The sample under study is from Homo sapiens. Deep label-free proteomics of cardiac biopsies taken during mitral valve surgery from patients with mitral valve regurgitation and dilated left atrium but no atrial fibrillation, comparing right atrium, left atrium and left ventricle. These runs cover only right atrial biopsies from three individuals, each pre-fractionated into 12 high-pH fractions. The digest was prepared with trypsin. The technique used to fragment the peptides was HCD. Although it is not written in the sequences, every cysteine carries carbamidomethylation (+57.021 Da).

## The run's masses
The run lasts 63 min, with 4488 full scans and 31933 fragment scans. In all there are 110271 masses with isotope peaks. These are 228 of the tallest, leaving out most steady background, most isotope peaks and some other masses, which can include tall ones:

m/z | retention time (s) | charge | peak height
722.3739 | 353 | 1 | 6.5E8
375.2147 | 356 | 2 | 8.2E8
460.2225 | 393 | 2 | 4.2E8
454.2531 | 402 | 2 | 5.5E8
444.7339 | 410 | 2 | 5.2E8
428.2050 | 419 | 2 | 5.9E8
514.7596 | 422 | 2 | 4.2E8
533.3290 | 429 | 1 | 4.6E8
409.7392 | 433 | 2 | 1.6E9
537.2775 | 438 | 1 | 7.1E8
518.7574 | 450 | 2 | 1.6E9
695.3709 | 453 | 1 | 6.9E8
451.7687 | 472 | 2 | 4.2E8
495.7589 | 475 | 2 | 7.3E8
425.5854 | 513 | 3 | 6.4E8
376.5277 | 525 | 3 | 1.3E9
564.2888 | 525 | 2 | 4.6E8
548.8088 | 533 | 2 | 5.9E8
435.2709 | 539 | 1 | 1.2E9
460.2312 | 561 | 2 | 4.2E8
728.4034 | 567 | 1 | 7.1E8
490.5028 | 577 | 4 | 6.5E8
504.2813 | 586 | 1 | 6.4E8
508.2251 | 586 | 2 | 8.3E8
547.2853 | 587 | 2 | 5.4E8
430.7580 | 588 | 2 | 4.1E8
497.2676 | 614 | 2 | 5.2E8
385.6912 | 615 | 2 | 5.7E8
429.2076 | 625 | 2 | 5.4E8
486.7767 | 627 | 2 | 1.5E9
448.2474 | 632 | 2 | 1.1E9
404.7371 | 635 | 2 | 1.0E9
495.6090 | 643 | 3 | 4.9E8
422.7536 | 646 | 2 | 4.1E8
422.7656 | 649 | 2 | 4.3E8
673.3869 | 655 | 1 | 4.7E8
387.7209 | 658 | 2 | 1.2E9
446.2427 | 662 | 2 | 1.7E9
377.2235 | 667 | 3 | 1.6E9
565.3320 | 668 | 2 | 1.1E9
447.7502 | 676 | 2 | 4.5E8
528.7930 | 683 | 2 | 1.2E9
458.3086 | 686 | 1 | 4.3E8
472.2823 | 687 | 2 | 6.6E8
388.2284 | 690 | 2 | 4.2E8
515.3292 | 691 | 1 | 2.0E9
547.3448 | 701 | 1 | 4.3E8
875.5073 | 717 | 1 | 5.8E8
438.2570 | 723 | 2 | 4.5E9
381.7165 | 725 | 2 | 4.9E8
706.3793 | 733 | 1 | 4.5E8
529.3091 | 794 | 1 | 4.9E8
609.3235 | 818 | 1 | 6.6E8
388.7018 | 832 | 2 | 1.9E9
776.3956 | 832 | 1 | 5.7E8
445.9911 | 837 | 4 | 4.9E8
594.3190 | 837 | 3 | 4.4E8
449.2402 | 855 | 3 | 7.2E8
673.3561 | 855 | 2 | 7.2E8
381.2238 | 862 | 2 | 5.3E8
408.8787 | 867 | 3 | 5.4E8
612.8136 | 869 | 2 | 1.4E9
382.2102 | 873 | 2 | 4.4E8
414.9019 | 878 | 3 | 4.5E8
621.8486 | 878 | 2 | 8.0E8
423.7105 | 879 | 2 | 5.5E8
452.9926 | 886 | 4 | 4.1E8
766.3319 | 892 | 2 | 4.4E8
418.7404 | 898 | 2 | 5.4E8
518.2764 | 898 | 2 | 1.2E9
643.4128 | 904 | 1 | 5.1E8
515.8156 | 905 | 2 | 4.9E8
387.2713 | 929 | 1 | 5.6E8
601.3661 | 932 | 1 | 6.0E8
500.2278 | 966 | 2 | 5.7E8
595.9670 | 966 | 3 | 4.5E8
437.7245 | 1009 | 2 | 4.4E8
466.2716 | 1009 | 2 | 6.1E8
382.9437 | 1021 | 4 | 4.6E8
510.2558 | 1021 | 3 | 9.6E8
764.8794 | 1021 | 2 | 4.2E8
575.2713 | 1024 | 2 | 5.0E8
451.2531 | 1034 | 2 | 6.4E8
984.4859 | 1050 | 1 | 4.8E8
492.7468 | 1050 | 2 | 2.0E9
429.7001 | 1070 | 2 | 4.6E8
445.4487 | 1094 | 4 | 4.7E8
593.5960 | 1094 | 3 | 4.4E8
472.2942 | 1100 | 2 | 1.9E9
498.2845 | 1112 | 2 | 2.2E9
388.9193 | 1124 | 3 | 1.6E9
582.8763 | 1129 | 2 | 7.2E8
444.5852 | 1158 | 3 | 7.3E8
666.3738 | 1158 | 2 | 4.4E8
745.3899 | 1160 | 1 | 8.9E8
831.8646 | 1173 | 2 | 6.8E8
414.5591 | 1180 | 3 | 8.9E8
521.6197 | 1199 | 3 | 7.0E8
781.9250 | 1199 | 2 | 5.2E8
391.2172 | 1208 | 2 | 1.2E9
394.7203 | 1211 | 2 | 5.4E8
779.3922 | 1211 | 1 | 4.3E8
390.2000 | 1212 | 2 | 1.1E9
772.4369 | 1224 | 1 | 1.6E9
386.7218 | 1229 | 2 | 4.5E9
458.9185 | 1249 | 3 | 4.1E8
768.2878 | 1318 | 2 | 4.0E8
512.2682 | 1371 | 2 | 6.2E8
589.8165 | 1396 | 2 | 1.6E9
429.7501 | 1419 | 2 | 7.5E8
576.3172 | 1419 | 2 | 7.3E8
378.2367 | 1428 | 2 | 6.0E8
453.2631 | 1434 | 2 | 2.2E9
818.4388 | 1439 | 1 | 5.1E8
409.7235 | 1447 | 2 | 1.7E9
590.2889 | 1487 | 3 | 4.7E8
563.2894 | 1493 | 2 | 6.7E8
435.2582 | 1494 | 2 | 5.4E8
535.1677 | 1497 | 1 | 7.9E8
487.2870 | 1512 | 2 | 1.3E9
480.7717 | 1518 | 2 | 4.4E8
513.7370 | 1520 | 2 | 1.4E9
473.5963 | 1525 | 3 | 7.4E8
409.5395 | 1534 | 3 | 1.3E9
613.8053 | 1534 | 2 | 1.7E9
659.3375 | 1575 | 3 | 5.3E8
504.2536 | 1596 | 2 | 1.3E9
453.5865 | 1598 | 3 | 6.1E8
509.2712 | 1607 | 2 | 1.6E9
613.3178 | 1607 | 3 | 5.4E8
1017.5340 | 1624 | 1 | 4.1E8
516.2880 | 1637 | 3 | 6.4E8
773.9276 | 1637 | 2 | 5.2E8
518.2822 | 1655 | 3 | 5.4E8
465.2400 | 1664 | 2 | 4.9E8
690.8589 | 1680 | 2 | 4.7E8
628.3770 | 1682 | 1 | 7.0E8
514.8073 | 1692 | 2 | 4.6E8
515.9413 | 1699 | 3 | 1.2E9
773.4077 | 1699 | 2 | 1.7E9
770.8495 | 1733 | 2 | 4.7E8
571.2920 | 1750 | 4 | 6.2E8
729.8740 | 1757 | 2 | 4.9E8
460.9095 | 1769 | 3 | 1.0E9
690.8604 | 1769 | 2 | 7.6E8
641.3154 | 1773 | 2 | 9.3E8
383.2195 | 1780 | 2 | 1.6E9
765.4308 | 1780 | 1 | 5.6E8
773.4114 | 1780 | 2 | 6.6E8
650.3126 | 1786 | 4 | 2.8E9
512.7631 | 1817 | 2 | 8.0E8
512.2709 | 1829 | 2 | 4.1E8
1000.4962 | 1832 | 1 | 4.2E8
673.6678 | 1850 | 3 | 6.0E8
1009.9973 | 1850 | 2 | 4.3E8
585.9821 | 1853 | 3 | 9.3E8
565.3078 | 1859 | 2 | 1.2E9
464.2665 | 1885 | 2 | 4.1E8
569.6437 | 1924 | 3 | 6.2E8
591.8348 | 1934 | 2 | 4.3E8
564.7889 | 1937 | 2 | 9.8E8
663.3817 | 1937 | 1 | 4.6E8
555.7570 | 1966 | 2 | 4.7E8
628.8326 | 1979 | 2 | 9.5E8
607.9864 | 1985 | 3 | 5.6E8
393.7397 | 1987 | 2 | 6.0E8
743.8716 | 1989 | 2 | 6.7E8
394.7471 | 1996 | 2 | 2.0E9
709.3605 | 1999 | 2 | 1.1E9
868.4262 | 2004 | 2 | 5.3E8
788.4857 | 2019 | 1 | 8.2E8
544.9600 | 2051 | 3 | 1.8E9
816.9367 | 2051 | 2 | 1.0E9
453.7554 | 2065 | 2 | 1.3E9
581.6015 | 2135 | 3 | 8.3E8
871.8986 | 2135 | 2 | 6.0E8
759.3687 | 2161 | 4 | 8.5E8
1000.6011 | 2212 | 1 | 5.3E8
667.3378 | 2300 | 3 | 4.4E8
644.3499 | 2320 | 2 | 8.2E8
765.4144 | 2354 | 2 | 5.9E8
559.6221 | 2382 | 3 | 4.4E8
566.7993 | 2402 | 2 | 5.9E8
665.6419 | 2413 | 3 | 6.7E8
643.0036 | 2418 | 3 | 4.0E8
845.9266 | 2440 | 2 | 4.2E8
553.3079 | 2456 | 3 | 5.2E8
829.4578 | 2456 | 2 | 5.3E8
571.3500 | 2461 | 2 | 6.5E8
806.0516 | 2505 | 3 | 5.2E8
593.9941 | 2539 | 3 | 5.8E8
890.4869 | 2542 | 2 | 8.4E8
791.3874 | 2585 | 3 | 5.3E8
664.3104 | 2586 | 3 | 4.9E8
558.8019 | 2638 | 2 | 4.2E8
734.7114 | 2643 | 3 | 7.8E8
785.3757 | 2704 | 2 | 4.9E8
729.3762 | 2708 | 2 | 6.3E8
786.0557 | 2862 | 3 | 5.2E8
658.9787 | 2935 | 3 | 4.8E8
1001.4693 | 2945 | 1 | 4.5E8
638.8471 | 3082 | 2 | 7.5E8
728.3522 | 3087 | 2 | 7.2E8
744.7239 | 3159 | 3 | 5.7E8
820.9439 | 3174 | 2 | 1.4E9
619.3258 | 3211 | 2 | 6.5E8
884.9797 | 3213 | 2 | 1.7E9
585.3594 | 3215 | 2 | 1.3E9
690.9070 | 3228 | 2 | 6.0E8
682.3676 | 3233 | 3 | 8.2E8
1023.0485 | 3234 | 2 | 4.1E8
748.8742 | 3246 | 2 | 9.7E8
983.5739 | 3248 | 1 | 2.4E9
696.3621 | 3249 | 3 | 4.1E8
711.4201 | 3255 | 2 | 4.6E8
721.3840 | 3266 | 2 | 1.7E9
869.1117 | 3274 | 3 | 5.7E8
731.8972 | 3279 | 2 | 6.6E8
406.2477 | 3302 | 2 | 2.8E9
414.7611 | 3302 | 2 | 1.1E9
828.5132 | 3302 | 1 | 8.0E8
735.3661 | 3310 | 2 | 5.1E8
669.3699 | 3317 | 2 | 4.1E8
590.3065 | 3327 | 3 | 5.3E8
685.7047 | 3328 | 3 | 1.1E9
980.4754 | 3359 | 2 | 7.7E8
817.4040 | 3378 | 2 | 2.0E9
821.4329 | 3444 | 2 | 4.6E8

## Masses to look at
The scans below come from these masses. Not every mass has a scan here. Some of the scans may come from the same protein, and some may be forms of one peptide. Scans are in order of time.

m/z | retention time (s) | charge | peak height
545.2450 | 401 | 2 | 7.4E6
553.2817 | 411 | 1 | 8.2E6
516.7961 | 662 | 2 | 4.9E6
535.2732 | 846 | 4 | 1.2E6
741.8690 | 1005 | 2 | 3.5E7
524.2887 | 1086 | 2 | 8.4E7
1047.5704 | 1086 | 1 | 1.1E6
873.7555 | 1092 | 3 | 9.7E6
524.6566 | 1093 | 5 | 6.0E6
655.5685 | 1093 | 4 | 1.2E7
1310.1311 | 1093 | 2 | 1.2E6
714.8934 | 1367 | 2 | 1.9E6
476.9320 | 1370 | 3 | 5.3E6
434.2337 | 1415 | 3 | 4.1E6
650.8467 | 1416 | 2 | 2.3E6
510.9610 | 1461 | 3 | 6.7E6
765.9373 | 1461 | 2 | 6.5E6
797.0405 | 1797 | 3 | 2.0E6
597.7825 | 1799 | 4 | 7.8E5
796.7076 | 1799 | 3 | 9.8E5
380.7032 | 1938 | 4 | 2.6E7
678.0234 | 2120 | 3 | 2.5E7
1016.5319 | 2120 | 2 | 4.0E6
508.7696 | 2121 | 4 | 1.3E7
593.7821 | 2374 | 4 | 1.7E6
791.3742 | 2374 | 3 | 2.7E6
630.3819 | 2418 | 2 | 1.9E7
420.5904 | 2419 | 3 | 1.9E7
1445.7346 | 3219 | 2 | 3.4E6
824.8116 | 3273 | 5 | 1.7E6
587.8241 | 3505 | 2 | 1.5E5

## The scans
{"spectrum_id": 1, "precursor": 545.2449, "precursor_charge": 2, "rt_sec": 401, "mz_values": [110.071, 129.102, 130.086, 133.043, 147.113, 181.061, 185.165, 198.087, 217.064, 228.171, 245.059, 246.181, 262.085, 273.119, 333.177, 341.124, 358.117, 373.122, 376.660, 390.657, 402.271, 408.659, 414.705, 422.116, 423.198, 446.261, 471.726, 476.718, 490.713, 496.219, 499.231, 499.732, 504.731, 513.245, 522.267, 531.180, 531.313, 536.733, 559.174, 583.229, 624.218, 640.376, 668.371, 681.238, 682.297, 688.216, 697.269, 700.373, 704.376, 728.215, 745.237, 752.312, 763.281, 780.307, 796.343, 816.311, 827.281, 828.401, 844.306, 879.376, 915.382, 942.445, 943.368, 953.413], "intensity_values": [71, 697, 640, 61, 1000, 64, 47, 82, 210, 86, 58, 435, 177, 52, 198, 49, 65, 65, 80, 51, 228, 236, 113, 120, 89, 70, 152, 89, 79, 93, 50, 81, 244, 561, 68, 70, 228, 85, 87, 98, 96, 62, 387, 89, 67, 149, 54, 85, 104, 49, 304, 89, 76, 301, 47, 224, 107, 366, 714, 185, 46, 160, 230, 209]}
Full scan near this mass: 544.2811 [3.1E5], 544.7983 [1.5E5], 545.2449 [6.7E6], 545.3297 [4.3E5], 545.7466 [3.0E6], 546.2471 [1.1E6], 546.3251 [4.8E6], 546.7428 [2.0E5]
Potential peptides:
1. M[Oxidation]NCHEGVVK, 99%
Assigned peaks: y1 at 147.113; y2 at 246.181; y4 at 402.271; y5 at 531.313; y6 at 668.371; y7 at 828.401; y7^2+ at 414.705; y8 at 942.445; y8^2+ at 471.726; b2 at 262.085; b3 at 422.116; b4 at 559.174; b5 at 688.216; b6 at 745.237; b6^2+ at 373.122; b7 at 844.306; b8 at 943.368; y1-H2O at 129.102; y1-NH3 at 130.086; y2-H2O at 228.171; b2-CH4SO at 198.087; b2-NH3 at 245.059; b3-CH4SO at 358.117; b5-CH4SO at 624.218; b6-CH4SO at 681.238; b6-NH3 at 728.215; b7-CH4SO at 780.307; b7-NH3 at 827.281; b8-CH4SO at 879.376; a4 at 531.180; a7 at 816.311; a8 at 915.382; prec-CH4SO^2+ at 513.245; prec-NH3^2+ at 536.733; int. HEGV at 423.198; Imm-H at 110.071; Imm-C(cam) at 133.043

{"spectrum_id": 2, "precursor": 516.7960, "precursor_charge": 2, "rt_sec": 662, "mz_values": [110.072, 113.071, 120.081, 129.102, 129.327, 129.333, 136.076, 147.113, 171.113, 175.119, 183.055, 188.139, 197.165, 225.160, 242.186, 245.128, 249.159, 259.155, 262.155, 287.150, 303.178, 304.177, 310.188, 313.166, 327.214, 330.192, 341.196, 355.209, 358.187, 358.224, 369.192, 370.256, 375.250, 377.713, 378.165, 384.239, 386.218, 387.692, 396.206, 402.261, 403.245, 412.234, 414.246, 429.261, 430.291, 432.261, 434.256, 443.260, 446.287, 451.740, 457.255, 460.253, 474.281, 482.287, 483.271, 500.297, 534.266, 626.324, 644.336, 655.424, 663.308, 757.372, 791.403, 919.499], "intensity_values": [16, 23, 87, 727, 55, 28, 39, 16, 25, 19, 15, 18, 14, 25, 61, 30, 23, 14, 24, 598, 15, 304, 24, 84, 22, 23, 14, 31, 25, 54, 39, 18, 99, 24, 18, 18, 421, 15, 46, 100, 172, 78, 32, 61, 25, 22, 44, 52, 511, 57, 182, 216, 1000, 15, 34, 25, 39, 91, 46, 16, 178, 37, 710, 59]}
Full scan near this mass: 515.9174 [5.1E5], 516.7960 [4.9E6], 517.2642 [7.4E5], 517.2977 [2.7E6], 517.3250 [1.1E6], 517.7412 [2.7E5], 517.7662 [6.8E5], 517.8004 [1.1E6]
Potential peptides:
1. LKKERPDF, 99%
Assigned peaks: y3 at 378.165; y4 at 534.266; y5 at 663.308; y6 at 791.403; y6^2+ at 396.206; y7 at 919.499; y7^2+ at 460.253; b2 at 242.186; b5 at 655.424; b7^2+ at 434.256; y6-NH3^2+ at 387.692; y7-NH3^2+ at 451.740; b2-NH3 at 225.160; int. KER at 414.246; Imm-F at 120.081

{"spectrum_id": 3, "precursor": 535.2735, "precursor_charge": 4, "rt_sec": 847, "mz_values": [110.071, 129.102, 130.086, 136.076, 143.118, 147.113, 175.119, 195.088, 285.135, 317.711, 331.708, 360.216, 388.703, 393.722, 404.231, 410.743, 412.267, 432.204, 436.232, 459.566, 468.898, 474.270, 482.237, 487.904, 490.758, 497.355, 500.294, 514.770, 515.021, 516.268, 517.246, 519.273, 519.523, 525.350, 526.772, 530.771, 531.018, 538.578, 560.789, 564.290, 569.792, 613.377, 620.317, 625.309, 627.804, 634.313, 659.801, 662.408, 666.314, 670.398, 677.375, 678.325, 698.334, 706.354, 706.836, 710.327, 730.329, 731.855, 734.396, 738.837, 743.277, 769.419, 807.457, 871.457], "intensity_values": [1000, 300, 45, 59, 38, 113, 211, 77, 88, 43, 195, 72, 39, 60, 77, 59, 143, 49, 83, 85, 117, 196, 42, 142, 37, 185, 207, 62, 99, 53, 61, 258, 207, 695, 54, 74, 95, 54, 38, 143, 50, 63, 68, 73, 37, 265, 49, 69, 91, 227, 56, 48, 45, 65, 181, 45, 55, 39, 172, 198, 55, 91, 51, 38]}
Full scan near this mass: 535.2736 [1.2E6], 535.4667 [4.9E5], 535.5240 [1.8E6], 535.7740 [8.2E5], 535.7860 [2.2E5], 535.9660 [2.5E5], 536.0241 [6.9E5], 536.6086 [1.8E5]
Potential peptides:
1. RALALHGTCTGEHGIGM[Oxidation]GKR, 99%
Assigned peaks: y1 at 175.119; y5 at 564.290; y6 at 677.375; y7 at 734.396; y8 at 871.457; y8^2+ at 436.232; y12^2+ at 659.801; y13^2+ at 710.327; y14^2+ at 738.837; y15^3+ at 538.578; b4 at 412.267; b5 at 525.350; b6 at 662.408; b6^2+ at 331.708; b7^2+ at 360.216; b8^2+ at 410.743; b9^2+ at 490.758; b11^2+ at 569.792; b12^2+ at 634.313; b13^3+ at 468.898; b14^3+ at 487.904; y5-CH4SO at 500.294; y6-CH4SO at 613.377; y7-CH4SO at 670.398; y8-CH4SO at 807.457; y8-CH4SO^2+ at 404.231; y12-CH4SO^2+ at 627.804; y13-CH4SO^2+ at 678.325; y14-CH4SO^2+ at 706.836; y14-NH3^2+ at 730.329; b11-H2O^2+ at 560.789; b12-H2O^2+ at 625.309; a5 at 497.355; prec-CH4SO^4+ at 519.273; prec-H2O^4+ at 530.771; prec-NH3^4+ at 531.018; int. HG at 195.088; Imm-H at 110.071; prec-CH4SO^4+ isotope at 519.523

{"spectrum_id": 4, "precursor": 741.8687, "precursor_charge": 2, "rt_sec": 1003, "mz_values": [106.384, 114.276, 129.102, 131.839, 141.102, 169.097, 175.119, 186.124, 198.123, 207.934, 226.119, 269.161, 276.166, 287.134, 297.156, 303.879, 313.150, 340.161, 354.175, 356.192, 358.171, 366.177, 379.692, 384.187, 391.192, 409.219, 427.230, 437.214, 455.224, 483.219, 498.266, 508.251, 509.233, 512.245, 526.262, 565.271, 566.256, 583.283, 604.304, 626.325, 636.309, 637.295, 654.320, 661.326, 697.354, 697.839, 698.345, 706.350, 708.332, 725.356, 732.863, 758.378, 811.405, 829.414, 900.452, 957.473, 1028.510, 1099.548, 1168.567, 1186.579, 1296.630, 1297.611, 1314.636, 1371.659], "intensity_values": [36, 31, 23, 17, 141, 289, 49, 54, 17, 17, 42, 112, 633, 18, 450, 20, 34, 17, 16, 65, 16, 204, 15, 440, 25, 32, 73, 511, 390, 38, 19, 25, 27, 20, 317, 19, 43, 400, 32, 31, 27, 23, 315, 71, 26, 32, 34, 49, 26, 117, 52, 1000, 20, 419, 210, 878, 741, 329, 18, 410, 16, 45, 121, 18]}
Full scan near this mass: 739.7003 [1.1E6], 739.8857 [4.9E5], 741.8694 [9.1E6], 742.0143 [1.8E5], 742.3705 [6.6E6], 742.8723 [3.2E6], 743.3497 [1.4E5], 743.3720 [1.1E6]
Potential peptides: not identified

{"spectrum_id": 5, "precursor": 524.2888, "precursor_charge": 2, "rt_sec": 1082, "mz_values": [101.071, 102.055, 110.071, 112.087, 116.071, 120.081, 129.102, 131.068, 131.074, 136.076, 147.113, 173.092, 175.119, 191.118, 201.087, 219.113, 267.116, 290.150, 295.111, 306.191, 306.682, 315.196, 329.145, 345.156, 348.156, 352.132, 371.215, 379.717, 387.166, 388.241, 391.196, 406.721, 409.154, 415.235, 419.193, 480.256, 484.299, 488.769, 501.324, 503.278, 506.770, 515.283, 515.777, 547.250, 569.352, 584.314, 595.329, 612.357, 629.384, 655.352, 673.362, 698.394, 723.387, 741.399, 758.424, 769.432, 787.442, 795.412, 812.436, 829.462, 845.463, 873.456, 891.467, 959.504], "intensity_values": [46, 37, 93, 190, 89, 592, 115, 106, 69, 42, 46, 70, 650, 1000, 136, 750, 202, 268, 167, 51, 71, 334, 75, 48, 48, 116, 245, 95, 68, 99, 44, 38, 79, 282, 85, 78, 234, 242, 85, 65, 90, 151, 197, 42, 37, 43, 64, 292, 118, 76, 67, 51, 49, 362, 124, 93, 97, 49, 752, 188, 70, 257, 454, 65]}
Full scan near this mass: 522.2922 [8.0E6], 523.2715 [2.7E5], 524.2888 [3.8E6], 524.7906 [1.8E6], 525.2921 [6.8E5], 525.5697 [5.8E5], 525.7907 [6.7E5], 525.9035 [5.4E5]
Potential peptides:
1. AFAEQLGRR, 99%
Assigned peaks: y1 at 175.119; y3 at 388.241; y4 at 501.324; y5 at 629.384; y5^2+ at 315.196; y6 at 758.424; y6^2+ at 379.717; y7 at 829.462; y7^2+ at 415.235; y8^2+ at 488.769; b2 at 219.113; b3 at 290.150; b4 at 419.193; b5 at 547.250; b8 at 873.456; y3-NH3 at 371.215; y4-NH3 at 484.299; y5-NH3 at 612.357; y5-NH3^2+ at 306.682; y6-NH3 at 741.399; y7-NH3 at 812.436; y7-NH3^2+ at 406.721; y8-NH3 at 959.504; y8-NH3^2+ at 480.256; a2 at 191.118; a4 at 391.196; a8 at 845.463; prec-H2O^2+ at 515.283; prec-NH3^2+ at 515.777; int. AE-CO at 173.092; int. AE at 201.087; int. AEQ at 329.145; int. FAE at 348.156; Imm-Q at 101.071; Imm-E at 102.055; Imm-R-NH3 at 112.087; Imm-F at 120.081

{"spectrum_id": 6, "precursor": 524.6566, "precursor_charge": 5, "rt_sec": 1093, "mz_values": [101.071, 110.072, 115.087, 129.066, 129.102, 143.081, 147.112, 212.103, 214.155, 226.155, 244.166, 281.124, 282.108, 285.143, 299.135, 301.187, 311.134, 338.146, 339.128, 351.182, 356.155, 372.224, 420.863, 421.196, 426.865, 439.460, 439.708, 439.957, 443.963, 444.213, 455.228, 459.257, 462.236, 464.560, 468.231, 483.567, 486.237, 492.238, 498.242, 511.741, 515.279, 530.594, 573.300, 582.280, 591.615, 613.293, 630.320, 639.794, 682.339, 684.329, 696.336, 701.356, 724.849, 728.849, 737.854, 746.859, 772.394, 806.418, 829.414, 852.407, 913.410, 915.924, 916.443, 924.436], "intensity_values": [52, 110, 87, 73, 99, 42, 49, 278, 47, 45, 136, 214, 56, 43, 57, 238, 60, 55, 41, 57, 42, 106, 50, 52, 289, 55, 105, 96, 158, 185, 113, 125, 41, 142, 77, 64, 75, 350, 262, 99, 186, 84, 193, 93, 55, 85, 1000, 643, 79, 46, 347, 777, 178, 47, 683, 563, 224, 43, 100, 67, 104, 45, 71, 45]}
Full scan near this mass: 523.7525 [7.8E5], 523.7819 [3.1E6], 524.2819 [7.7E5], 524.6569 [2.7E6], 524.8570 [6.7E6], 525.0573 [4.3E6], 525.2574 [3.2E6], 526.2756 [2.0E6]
Potential peptides:
1. SRSHTSEGAHLDITPNSGAAGNSAGPK, 99%
Assigned peaks: y1 at 147.112; y2 at 244.166; y3 at 301.187; y4 at 372.224; y5 at 459.257; y6 at 573.300; y7 at 630.320; y8 at 701.356; y8^2+ at 351.182; y9 at 772.394; y10 at 829.414; y11 at 916.443; y16^2+ at 728.849; y22^3+ at 684.329; b4 at 468.231; b5^2+ at 285.143; b9 at 913.410; b11^2+ at 582.280; b12^2+ at 639.794; b12^3+ at 426.865; b13^2+ at 696.336; b13^3+ at 464.560; b14^2+ at 746.859; b14^3+ at 498.242; b15^3+ at 530.594; b16^2+ at 852.407; b18^2+ at 924.436; y1-H2O at 129.102; y2-H2O at 226.155; y7-NH3 at 613.293; b14-H2O^2+ at 737.854; b18-NH3^2+ at 915.924; int. GA-CO at 101.071; int. AA-CO at 115.087; int. GA at 129.066; int. AA at 143.081; int. PN at 212.103; int. PNS-H2O at 281.124; int. PNS at 299.135; int. PNSG at 356.155; Imm-H at 110.072

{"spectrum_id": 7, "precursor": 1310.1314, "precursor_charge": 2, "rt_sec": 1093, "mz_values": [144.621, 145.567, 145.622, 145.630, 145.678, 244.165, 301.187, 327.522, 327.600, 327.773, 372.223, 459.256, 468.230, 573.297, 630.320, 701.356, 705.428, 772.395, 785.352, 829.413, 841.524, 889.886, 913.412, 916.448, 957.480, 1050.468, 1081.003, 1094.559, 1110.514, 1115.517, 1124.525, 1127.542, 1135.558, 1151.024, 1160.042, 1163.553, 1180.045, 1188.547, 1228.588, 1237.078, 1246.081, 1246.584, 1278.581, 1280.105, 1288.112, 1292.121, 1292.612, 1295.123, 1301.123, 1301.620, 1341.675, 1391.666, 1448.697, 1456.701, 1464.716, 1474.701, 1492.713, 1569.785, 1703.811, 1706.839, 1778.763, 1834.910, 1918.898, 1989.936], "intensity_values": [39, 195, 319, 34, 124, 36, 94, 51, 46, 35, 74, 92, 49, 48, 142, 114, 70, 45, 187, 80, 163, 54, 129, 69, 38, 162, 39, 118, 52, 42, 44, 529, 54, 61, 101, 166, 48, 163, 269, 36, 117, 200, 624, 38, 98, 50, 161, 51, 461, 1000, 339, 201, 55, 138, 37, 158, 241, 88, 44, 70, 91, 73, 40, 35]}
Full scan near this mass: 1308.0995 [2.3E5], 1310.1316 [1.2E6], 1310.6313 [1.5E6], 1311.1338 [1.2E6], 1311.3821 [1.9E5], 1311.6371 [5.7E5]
The same neutral mass as scan 6, in a different charge state and at about the same time. The peaks in common include that scan's y4, y5, y6, y7, y8, y9, y10 and y11.
Potential peptides:
1. SRSHTSEGAHLDITPNSGAAGNSAGPK, 99%
Assigned peaks: y2 at 244.165; y3 at 301.187; y4 at 372.223; y5 at 459.256; y6 at 573.297; y7 at 630.320; y8 at 701.356; y9 at 772.395; y10 at 829.413; y11 at 916.448; y13 at 1127.542; y14 at 1228.588; y15 at 1341.675; y16 at 1456.701; y17 at 1569.785; y18 at 1706.839; y20 at 1834.910; b4 at 468.230; b7 at 785.352; b9 at 913.412; b10 at 1050.468; b11 at 1163.553; b12 at 1278.581; b13 at 1391.666; b14 at 1492.713; b16 at 1703.811; b19 at 1918.898; b20 at 1989.936; b22^2+ at 1081.003; b23^2+ at 1124.525; b24^2+ at 1160.042; b25^2+ at 1188.547; b26^2+ at 1237.078; y13-NH3 at 1110.514; b14-H2O at 1474.701; b23-H2O^2+ at 1115.517; b24-H2O^2+ at 1151.024; b25-NH3^2+ at 1180.045; a11 at 1135.558; a14 at 1464.716; prec-H2O^2+ at 1301.123; prec-NH3^2+ at 1301.620

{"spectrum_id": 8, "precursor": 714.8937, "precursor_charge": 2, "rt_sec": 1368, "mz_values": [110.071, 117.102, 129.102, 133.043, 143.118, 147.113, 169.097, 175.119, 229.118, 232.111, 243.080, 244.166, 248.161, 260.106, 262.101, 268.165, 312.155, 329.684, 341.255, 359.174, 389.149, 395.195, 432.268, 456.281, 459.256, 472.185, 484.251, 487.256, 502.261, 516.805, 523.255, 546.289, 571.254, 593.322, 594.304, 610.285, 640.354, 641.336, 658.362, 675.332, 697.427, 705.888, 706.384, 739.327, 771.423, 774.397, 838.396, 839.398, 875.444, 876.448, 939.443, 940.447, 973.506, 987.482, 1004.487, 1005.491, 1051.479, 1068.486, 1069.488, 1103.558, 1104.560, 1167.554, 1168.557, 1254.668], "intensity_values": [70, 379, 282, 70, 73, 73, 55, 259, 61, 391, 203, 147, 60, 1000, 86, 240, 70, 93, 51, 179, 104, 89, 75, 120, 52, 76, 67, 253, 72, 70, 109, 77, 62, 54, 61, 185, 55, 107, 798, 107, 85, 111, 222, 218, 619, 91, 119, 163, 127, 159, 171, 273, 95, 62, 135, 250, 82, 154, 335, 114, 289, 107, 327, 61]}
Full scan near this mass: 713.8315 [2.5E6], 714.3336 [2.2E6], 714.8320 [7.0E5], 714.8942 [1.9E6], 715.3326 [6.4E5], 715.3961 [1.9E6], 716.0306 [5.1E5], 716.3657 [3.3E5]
Potential peptides:
1. KLVDSLDPETRR, 99%
Assigned peaks: y1 at 175.119; y3 at 432.268; y5 at 658.362; y8 at 973.506; y8^2+ at 487.256; y10^2+ at 594.304; b3 at 341.255; b4 at 456.281; b7 at 771.423; b11 at 1254.668; y5-H2O at 640.354; y5-NH3 at 641.336; prec-H2O^2+ at 705.888; prec-NH3^2+ at 706.384; int. PETR at 484.251
Likely interfering peptide: VCVETVESGAM[Oxidation]TK, 2+, precursor 713.83. Ions: y1 at 147.113; y2 at 248.161; b2 at 260.106; b3 at 359.174; y3 at 395.195; y5 at 523.255; y6 at 610.285; y7 at 739.327; y8 at 838.396; y9 at 939.443; y10 at 1068.486; y11 at 1167.554

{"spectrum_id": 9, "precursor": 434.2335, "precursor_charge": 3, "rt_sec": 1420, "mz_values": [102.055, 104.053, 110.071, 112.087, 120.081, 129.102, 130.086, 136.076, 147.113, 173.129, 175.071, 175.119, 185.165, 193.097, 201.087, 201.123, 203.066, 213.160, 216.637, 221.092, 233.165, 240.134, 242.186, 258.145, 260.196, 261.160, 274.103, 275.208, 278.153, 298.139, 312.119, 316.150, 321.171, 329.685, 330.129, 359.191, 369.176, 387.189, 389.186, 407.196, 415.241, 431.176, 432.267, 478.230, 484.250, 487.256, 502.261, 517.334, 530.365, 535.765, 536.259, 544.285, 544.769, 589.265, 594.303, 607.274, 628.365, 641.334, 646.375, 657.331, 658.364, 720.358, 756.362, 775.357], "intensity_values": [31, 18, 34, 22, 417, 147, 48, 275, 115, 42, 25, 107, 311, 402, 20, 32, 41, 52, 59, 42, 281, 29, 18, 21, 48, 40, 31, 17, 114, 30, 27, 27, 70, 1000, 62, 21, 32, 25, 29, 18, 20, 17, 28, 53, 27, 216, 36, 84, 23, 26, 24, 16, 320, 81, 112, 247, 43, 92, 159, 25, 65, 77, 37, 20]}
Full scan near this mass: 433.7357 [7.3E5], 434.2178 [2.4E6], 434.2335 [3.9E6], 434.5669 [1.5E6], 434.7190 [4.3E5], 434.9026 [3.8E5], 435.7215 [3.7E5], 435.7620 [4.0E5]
Against scan 8, this peptide measures about 128.09 Da lighter. Recurring here: scan 8's y1, y3, y5, y8^2+ and y10^2+. Moved by the same mass: that scan's b3 to 213.160 (b2 here).
Potential peptides:
1. LVDSLDPETRR, 99%
Assigned peaks: y1 at 175.119; y3 at 432.267; y3^2+ at 216.637; y5 at 658.364; y5^2+ at 329.685; y8^2+ at 487.256; y9^2+ at 544.769; y10^2+ at 594.303; b2 at 213.160; y3-NH3 at 415.241; y4-NH3 at 544.285; y5-NH3 at 641.334; y5-NH3^2+ at 321.171; y6-NH3 at 756.362; y9-H2O^2+ at 535.765; y9-NH3^2+ at 536.259; a2 at 185.165; int. SL-CO at 173.129; int. DS-CO at 175.071; int. SL at 201.123; int. DS at 203.066; int. DSL-H2O at 298.139; int. DSL at 316.150; int. DSLD at 431.176; int. PETR at 484.250; Imm-E at 102.055; Imm-R-NH3 at 112.087

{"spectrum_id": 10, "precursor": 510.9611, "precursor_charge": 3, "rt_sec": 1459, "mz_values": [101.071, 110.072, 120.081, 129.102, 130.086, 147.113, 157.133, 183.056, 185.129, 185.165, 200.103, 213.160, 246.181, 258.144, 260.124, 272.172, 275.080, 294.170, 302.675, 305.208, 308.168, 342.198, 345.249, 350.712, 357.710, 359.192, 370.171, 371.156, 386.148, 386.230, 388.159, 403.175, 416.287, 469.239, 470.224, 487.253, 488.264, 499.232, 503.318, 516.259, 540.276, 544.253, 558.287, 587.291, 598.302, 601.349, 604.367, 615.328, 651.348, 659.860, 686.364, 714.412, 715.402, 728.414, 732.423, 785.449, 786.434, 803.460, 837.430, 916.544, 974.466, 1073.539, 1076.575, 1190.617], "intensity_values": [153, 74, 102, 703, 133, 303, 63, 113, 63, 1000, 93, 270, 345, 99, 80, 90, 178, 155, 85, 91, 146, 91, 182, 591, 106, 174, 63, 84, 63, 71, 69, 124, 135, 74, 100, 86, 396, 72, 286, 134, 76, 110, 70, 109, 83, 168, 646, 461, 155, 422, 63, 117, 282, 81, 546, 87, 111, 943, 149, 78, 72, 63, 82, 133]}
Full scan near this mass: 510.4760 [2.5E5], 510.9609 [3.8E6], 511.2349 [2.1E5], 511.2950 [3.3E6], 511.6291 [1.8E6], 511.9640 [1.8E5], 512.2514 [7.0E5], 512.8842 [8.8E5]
Potential peptides:
1. VIKNCIAQTSAVVK, 99%
Assigned peaks: y1 at 147.113; y2 at 246.181; y3 at 345.249; y4 at 416.287; y5 at 503.318; y6 at 604.367; y7 at 732.423; y8 at 803.460; y9 at 916.544; y10 at 1076.575; y11 at 1190.617; y12^2+ at 659.860; b2 at 213.160; b5 at 615.328; b5^2+ at 308.168; b6 at 728.414; y1-H2O at 129.102; y1-NH3 at 130.086; y6-NH3^2+ at 294.170; y7-H2O at 714.412; y7-NH3 at 715.402; y7-H2O^2+ at 357.710; y8-H2O at 785.449; y8-NH3 at 786.434; y12-NH3^2+ at 651.348; b5-NH3 at 598.302; a2 at 185.165; int. IA-CO at 157.133; int. IA at 185.129; int. AQ at 200.103; int. SAV at 258.144; int. TSA at 260.124; int. NC at 275.080; int. TSAV at 359.192; int. KNC at 403.175; int. IKNC at 516.259; Imm-Q at 101.071

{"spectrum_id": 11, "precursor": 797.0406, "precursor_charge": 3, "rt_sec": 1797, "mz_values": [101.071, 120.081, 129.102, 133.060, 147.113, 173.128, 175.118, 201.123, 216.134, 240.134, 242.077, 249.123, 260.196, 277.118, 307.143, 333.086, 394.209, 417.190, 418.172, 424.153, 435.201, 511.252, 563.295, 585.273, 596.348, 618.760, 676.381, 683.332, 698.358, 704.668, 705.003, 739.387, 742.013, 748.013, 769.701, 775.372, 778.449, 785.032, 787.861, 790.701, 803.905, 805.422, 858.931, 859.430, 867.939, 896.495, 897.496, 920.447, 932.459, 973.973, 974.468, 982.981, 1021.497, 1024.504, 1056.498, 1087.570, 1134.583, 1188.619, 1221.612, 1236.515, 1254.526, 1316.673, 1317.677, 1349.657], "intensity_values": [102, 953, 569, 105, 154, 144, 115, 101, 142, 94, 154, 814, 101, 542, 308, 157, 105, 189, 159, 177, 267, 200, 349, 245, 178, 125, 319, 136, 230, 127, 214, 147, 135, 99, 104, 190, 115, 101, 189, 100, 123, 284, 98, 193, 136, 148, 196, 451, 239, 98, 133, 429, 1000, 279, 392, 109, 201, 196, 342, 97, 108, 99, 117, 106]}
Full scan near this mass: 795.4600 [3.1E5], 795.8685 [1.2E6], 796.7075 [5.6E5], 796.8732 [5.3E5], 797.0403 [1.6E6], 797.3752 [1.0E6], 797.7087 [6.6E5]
Potential peptides:
1. FEM[Oxidation]TEQEKQSITDELKQCK picked at isotope +1, 99%
Assigned peaks: y1 at 147.113; y2 at 307.143; y3 at 435.201; y4 at 563.295; y5 at 676.381; y6 at 805.422; y7 at 920.447; y8 at 1021.497; y8^2+ at 511.252; y9 at 1134.583; y10 at 1221.612; y12^2+ at 739.387; y13^2+ at 803.905; y14^2+ at 867.939; y15^2+ at 932.459; y16^2+ at 982.981; y17^2+ at 1056.498; y17^3+ at 704.668; b2 at 277.118; b3 at 424.153; b10 at 1254.526; y1-H2O at 129.102; y3-H2O at 417.190; y3-NH3 at 418.172; y6-H2O^2+ at 394.209; y14-H2O^2+ at 858.931; y14-NH3^2+ at 859.430; y16-H2O^2+ at 973.973; y16-NH3^2+ at 974.468; y17-CH4SO^2+ at 1024.504; b10-H2O at 1236.515; b10-H2O^2+ at 618.760; a2 at 249.123; prec-CH4SO^3+ at 775.372; prec-H2O^3+ at 790.701; int. SI-CO at 173.128; int. SI at 201.123; Imm-Q at 101.071; Imm-F at 120.081; y17^3+ isotope at 705.003

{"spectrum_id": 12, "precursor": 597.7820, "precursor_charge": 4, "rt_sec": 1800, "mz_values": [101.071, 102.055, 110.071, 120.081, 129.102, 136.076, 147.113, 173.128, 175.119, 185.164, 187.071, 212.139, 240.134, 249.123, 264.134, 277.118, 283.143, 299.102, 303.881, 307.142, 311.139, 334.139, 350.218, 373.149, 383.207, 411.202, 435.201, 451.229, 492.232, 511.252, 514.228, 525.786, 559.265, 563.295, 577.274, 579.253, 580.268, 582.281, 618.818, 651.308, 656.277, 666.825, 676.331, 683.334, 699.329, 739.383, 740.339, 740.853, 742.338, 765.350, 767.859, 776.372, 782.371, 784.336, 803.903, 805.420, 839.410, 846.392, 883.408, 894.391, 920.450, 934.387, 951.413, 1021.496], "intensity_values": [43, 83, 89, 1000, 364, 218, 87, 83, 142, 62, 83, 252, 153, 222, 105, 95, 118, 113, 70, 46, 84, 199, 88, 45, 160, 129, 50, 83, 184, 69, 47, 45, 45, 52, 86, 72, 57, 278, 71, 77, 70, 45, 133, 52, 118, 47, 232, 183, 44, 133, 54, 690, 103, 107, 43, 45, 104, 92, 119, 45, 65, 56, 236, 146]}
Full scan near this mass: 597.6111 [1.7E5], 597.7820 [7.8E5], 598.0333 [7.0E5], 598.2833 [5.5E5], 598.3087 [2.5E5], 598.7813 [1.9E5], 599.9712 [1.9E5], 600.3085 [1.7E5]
Potential peptides:
1. FEM[Oxidation]TEQEKQSITDELKQCK, 99%
Assigned peaks: y1 at 147.113; y2 at 307.142; y3 at 435.201; y4 at 563.295; y6 at 805.420; y7 at 920.450; y8 at 1021.496; y8^2+ at 511.252; y12^2+ at 739.383; y13^2+ at 803.903; b2 at 277.118; y1-H2O at 129.102; y11-NH3^2+ at 666.825; a2 at 249.123; Imm-Q at 101.071; Imm-E at 102.055; Imm-F at 120.081

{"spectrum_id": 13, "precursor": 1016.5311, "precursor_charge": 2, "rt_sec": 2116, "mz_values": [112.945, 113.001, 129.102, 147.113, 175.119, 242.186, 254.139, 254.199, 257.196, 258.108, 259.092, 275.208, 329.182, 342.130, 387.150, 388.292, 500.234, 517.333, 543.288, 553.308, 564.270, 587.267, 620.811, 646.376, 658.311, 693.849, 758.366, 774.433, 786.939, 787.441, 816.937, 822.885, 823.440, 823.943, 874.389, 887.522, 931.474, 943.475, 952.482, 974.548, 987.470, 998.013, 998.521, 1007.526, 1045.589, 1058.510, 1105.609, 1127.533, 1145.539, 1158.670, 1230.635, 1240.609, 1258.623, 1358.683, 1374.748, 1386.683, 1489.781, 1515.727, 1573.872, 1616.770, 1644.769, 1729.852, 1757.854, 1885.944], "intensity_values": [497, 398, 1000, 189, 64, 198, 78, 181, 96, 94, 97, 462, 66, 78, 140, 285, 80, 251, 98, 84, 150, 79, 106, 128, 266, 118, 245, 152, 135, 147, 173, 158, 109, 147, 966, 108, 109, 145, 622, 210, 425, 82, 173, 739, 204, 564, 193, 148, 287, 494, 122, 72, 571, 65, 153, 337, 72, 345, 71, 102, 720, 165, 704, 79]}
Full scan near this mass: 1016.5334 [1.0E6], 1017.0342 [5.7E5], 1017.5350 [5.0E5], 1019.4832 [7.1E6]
Potential peptides:
1. VASERDTDIASLQEELKK, 99%
Assigned peaks: y1 at 147.113; y2 at 275.208; y3 at 388.292; y4 at 517.333; y5 at 646.376; y6 at 774.433; y7 at 887.522; y8 at 974.548; y9 at 1045.589; y10 at 1158.670; y12 at 1374.748; y13 at 1489.781; y14^2+ at 823.440; y16^2+ at 931.474; b5 at 543.288; b6 at 658.311; b8 at 874.389; b9 at 987.470; b10 at 1058.510; b11 at 1145.539; b12 at 1258.623; b13 at 1386.683; b13^2+ at 693.849; b14 at 1515.727; b14^2+ at 758.366; b15 at 1644.769; b15^2+ at 822.885; b16 at 1757.854; b17 at 1885.944; b17^2+ at 943.475; y1-H2O at 129.102; y2-H2O at 257.196; b11-H2O at 1127.533; b11-H2O^2+ at 564.270; b12-H2O at 1240.609; b12-H2O^2+ at 620.811; a12 at 1230.635; a13 at 1358.683; a15 at 1616.770; a16 at 1729.852; prec-H2O^2+ at 1007.526; int. LK at 242.186; int. QE at 258.108; int. EE at 259.092; int. SLQ at 329.182; int. QEE at 387.150; int. LQEE at 500.234; y14^2+ isotope at 823.943

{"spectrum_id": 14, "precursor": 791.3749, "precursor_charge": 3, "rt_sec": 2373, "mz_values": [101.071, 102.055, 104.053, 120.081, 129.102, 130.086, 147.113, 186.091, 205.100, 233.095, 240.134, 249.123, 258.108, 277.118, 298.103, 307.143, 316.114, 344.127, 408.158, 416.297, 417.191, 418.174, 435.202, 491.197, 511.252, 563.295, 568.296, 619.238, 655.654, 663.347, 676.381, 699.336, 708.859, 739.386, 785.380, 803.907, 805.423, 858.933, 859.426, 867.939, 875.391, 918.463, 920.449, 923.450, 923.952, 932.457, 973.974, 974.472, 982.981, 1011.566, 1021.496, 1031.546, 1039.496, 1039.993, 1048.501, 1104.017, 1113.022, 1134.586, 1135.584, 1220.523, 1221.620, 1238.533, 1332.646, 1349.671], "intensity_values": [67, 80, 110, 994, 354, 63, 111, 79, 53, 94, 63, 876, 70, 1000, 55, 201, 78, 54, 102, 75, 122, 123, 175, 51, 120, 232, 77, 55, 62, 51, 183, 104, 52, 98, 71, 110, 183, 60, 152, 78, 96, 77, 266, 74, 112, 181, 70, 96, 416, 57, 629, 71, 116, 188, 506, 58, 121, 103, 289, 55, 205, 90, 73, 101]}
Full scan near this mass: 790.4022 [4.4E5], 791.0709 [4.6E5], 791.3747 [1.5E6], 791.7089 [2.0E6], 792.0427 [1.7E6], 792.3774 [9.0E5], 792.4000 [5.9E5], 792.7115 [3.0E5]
Compared with scan 12, the neutral mass is about 16.00 Da lighter. Recurring here: scan 12's y3, y4, y6, y7, y8, y8^2+, y12^2+ and y13^2+.
Potential peptides:
1. FEMTEQEKQSITDELKQCK, 99%
Assigned peaks: y1 at 147.113; y2 at 307.143; y3 at 435.202; y4 at 563.295; y5 at 676.381; y6 at 805.423; y7 at 920.449; y8 at 1021.496; y8^2+ at 511.252; y9 at 1134.586; y10 at 1221.620; y11 at 1349.671; y12^2+ at 739.386; y13^2+ at 803.907; y14^2+ at 867.939; y15^2+ at 932.457; y16^2+ at 982.981; y16^3+ at 655.654; y17^2+ at 1048.501; y17^3+ at 699.336; y18^2+ at 1113.022; b2 at 277.118; b3 at 408.158; b10 at 1238.533; y1-H2O at 129.102; y1-NH3 at 130.086; y3-H2O at 417.191; y3-NH3 at 418.174; y11-NH3 at 1332.646; y14-H2O^2+ at 858.933; y14-NH3^2+ at 859.426; y15-H2O^2+ at 923.450; y15-NH3^2+ at 923.952; y16-H2O^2+ at 973.974; y16-NH3^2+ at 974.472; y17-H2O^2+ at 1039.496; y17-NH3^2+ at 1039.993; y18-H2O^2+ at 1104.017; b4-H2O at 491.197; b10-H2O at 1220.523; a2 at 249.123; int. MT-CO at 205.100; int. MT at 233.095; int. EQ at 258.108; Imm-Q at 101.071; Imm-E at 102.055; Imm-M at 104.053; Imm-F at 120.081

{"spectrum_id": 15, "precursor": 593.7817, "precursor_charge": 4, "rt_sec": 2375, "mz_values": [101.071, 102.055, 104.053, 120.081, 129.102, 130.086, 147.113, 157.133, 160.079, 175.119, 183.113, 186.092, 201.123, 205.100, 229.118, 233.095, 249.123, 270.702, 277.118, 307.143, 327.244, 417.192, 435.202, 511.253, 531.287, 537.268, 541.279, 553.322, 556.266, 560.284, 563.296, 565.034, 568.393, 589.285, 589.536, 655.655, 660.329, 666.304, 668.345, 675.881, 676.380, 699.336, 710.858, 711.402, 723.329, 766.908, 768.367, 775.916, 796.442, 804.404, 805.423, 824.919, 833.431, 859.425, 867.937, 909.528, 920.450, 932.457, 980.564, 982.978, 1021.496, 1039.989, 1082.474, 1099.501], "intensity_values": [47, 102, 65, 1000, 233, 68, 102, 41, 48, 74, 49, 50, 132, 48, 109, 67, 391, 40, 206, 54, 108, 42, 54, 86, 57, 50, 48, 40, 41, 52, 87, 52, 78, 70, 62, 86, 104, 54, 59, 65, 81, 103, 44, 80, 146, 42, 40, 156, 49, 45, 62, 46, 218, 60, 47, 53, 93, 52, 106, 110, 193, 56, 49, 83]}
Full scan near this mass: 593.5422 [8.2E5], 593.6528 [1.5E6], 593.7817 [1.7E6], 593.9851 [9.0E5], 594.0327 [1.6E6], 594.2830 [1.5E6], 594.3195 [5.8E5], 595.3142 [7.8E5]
Same neutral mass as scan 14, in a different charge state and at about the same time. Recurring here: that scan's y7, y8, y8^2+, y14^2+, y15^2+, y16^2+, y16^3+ and y17^3+.
Potential peptides:
1. FEMTEQEKQSITDELKQCK, 99%
Assigned peaks: y1 at 147.113; y2 at 307.143; y3 at 435.202; y4 at 563.296; y5 at 676.380; y6 at 805.423; y7 at 920.450; y8 at 1021.496; y8^2+ at 511.253; y14^2+ at 867.937; y15^2+ at 932.457; y16^2+ at 982.978; y16^3+ at 655.655; y17^3+ at 699.336; b2 at 277.118; y1-H2O at 129.102; y1-NH3 at 130.086; y3-H2O at 417.192; y14-NH3^2+ at 859.425; y17-NH3^2+ at 1039.989; a2 at 249.123; prec-H2O^4+ at 589.285; int. SI-H2O at 183.113; int. SI at 201.123; int. MT-CO at 205.100; int. MT at 233.095; Imm-Q at 101.071; Imm-E at 102.055; Imm-M at 104.053; Imm-F at 120.081; prec-H2O^4+ isotope at 589.536

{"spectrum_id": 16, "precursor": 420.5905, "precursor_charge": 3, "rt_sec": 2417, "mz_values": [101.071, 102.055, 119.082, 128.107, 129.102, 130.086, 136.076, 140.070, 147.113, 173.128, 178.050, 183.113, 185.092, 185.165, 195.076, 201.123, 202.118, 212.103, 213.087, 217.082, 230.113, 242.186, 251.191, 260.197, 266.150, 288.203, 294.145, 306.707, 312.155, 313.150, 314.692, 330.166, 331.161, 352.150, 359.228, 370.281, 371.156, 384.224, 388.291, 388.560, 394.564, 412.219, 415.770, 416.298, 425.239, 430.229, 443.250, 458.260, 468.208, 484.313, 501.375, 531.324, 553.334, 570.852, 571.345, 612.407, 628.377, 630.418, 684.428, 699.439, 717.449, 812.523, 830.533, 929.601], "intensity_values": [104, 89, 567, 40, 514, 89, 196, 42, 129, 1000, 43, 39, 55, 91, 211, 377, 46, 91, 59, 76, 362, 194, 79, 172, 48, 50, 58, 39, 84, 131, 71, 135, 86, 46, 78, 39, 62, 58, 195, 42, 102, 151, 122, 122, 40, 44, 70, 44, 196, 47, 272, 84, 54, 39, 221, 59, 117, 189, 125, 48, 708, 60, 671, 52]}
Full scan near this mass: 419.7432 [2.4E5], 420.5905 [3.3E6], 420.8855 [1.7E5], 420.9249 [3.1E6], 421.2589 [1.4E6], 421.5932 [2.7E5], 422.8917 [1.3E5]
Potential peptides:
1. TQTVLSELKLK, 99%
Assigned peaks: y1 at 147.113; y2 at 260.197; y3 at 388.291; y4 at 501.375; y4^2+ at 251.191; y5 at 630.418; y6 at 717.449; y6^2+ at 359.228; y7 at 830.533; y7^2+ at 415.770; y8 at 929.601; b2 at 230.113; b3 at 331.161; b4 at 430.229; y1-H2O at 129.102; y1-NH3 at 130.086; y2-H2O at 242.186; y3-H2O at 370.281; y5-H2O at 612.407; y5-H2O^2+ at 306.707; y6-H2O at 699.439; y7-H2O at 812.523; y10-H2O^2+ at 570.852; y10-NH3^2+ at 571.345; b2-H2O at 212.103; b2-NH3 at 213.087; b3-H2O at 313.150; b4-H2O at 412.219; a2 at 202.118; int. TV-CO at 173.128; int. TV-H2O at 183.113; int. TV at 201.123; int. SE at 217.082; int. LSE-H2O at 312.155; int. LSE at 330.166; int. LSEL at 443.250; int. SELK at 458.260; int. ELKL at 484.313; Imm-Q at 101.071; Imm-E at 102.055

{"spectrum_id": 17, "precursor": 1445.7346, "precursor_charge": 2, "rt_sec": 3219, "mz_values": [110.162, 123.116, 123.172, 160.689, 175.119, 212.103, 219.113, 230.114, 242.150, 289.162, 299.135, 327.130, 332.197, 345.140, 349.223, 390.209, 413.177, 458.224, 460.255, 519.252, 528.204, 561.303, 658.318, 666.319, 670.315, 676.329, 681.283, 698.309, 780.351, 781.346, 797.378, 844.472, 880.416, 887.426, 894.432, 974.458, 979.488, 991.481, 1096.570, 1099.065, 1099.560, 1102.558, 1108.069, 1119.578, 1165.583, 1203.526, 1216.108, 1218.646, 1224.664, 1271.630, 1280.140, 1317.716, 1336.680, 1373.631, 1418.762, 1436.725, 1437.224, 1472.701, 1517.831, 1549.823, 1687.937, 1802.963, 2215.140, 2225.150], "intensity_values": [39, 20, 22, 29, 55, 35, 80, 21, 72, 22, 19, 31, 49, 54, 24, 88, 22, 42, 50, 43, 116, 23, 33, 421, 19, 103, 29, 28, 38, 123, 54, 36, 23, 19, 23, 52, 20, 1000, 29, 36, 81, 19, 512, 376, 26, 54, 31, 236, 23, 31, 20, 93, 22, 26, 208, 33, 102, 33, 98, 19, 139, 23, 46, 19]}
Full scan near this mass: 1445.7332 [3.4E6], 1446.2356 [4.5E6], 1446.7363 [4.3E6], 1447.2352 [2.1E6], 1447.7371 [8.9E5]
Potential peptides:
1. FAIQTDPNSNDGLVTVVKPIDFETNR, 99%
Assigned peaks: y1 at 175.119; y2 at 289.162; y3 at 390.209; y4 at 519.252; y5 at 666.319; y6 at 781.346; y7 at 894.432; y8 at 991.481; y9 at 1119.578; y10 at 1218.646; y11 at 1317.716; y12 at 1418.762; y13 at 1517.831; y15 at 1687.937; y15^2+ at 844.472; y16 at 1802.963; y20 at 2215.140; y20^2+ at 1108.069; y21^2+ at 1165.583; y22^2+ at 1216.108; y23^2+ at 1280.140; y24^2+ at 1336.680; b2 at 219.113; b3 at 332.197; b4 at 460.255; b5 at 561.303; b6 at 676.329; b8 at 887.426; b9 at 974.458; b11 at 1203.526; b13 at 1373.631; b14 at 1472.701; b21 at 2225.150; y9-NH3 at 1102.558; y20-H2O^2+ at 1099.065; y20-NH3^2+ at 1099.560; y23-NH3^2+ at 1271.630; b6-H2O at 658.318; prec-H2O^2+ at 1436.725; prec-NH3^2+ at 1437.224; int. PN at 212.103; int. QT at 230.114; int. IQ at 242.150; int. PNS at 299.135; int. DPN at 327.130; int. QTD at 345.140; int. PNSN at 413.177; int. IQTD at 458.224; int. PNSND at 528.204

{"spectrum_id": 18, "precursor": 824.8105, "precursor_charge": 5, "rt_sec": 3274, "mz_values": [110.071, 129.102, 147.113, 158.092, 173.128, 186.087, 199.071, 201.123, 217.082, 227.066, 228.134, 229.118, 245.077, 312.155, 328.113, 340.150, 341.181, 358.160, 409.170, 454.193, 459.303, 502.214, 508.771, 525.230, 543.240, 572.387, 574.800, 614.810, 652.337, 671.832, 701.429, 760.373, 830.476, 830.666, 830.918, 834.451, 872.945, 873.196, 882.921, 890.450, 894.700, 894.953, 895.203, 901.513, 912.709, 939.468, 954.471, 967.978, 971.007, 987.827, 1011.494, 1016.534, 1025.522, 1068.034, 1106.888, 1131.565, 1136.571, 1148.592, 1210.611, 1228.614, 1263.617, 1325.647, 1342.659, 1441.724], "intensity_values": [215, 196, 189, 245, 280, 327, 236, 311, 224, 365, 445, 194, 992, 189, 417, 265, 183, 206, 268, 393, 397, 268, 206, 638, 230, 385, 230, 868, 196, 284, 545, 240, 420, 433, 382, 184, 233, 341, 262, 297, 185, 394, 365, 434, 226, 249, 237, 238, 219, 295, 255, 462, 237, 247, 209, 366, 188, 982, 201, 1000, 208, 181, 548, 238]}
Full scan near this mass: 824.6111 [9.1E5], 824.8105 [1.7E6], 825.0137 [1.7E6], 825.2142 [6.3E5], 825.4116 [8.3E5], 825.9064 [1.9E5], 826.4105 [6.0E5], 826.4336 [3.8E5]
Potential peptides:
1. EDLNASGLTGSIVGHVGDGNFHCILLVNPDDAEELGRVK picked at isotope +2, 65%
2. EDLNASGLTGSIVGHVGDGN[Deamidated]FHCILLVNPDDAEELGRVK picked at isotope +1, 20%
Either deamidation, or the instrument picked a heavier isotope.
Assigned peaks, taking the likeliest candidate: y1 at 147.113; y4 at 459.303; y5 at 572.387; y6 at 701.429; y7 at 830.476; y8 at 901.513; y9 at 1016.534; y9^2+ at 508.771; y10 at 1131.565; y11 at 1228.614; y11^2+ at 614.810; y12 at 1342.659; y12^2+ at 671.832; y13 at 1441.724; y15^2+ at 834.451; y17^2+ at 971.007; y26^3+ at 954.471; y31^3+ at 1106.888; b2 at 245.077; b3 at 358.160; b5 at 543.240; y1-H2O at 129.102; y11-H2O at 1210.611; b2-H2O at 227.066; b3-H2O at 340.150; b4-H2O at 454.193; b5-H2O at 525.230; a2 at 217.082; int. NA-CO at 158.092; int. SI-CO at 173.128; int. NA at 186.087; int. SI at 201.123; int. LN at 228.134; int. DL at 229.118; int. PDD at 328.113; Imm-H at 110.071

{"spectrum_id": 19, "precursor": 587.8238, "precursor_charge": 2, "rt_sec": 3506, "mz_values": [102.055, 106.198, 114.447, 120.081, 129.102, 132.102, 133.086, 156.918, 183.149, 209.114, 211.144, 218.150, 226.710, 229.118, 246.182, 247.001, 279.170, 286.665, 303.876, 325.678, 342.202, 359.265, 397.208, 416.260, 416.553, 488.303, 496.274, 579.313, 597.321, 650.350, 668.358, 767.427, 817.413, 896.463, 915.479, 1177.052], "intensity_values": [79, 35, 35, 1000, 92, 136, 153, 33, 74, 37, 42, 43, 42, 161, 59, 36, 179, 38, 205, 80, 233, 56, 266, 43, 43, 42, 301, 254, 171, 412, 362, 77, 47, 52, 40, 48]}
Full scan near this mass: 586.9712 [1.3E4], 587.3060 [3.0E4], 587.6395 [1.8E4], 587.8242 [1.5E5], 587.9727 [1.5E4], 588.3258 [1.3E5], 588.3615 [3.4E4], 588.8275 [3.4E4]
Potential peptides: not identified

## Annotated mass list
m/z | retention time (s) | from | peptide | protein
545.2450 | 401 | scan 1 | M[Oxidation]NCHEGVVK | RNASE4
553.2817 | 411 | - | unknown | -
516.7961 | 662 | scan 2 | LKKERPDF | NDUFA4
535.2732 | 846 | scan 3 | RALALHGTCTGEHGIGM[Oxidation]GKR | LDHD
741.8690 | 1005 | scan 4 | unknown | -
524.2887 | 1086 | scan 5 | AFAEQLGRR | LDHD
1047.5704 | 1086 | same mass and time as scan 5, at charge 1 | AFAEQLGRR | LDHD
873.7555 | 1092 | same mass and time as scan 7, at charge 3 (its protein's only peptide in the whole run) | SRSHTSEGAHLDITPNSGAAGNSAGPK | NDRG1 (rests on one peptide)
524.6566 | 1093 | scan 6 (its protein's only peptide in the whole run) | SRSHTSEGAHLDITPNSGAAGNSAGPK | NDRG1 (rests on one peptide)
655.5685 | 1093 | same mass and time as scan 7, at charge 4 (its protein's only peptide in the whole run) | SRSHTSEGAHLDITPNSGAAGNSAGPK | NDRG1 (rests on one peptide)
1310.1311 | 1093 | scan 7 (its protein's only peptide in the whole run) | SRSHTSEGAHLDITPNSGAAGNSAGPK | NDRG1 (rests on one peptide)
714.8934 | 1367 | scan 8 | KLVDSLDPETRR | MIPEP
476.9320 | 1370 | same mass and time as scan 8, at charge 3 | KLVDSLDPETRR | MIPEP
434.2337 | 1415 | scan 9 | LVDSLDPETRR | MIPEP
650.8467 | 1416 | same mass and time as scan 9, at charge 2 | LVDSLDPETRR | MIPEP
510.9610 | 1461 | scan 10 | VIKNCIAQTSAVVK | MIX23
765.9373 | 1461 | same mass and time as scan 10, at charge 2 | VIKNCIAQTSAVVK | MIX23
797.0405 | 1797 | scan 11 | FEM[Oxidation]TEQEKQSITDELKQCK picked at isotope +1 | SLMAP
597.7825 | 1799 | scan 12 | FEM[Oxidation]TEQEKQSITDELKQCK | SLMAP
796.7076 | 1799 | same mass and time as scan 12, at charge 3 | FEM[Oxidation]TEQEKQSITDELKQCK | SLMAP
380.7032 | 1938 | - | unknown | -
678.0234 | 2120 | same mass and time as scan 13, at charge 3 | VASERDTDIASLQEELKK | SLMAP
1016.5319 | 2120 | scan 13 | VASERDTDIASLQEELKK | SLMAP
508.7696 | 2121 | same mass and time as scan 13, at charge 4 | VASERDTDIASLQEELKK | SLMAP
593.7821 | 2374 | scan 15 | FEMTEQEKQSITDELKQCK | SLMAP
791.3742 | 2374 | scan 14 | FEMTEQEKQSITDELKQCK | SLMAP
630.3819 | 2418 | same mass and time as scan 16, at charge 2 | TQTVLSELKLK | SLMAP
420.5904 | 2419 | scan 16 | TQTVLSELKLK | SLMAP
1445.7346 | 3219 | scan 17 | FAIQTDPNSNDGLVTVVKPIDFETNR | CDH2
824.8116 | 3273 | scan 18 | EDLNASGLTGSIVGHVGDGNFHCILLVNPDDAEELGRVK picked at isotope +2 (uncertain) | LDHD
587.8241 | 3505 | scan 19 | unknown | -

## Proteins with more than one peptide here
- Scans 3, 5 and 18: 3 peptides of Probable D-lactate dehydrogenase, mitochondrial (LDHD, Q86WU2). These scans cover residues 407-473 of its 507 residues.
- Scans 8 and 9: 2 peptides of Mitochondrial intermediate peptidase (MIPEP, Q99797). These scans cover residues 170-181 of its 713 residues.
- Scans 11, 12, 13, 14, 15 and 16: 3 peptides of Sarcolemmal membrane-associated protein (SLMAP, Q14BN4). These scans cover residues 594-611 and 757-786 of its 828 residues.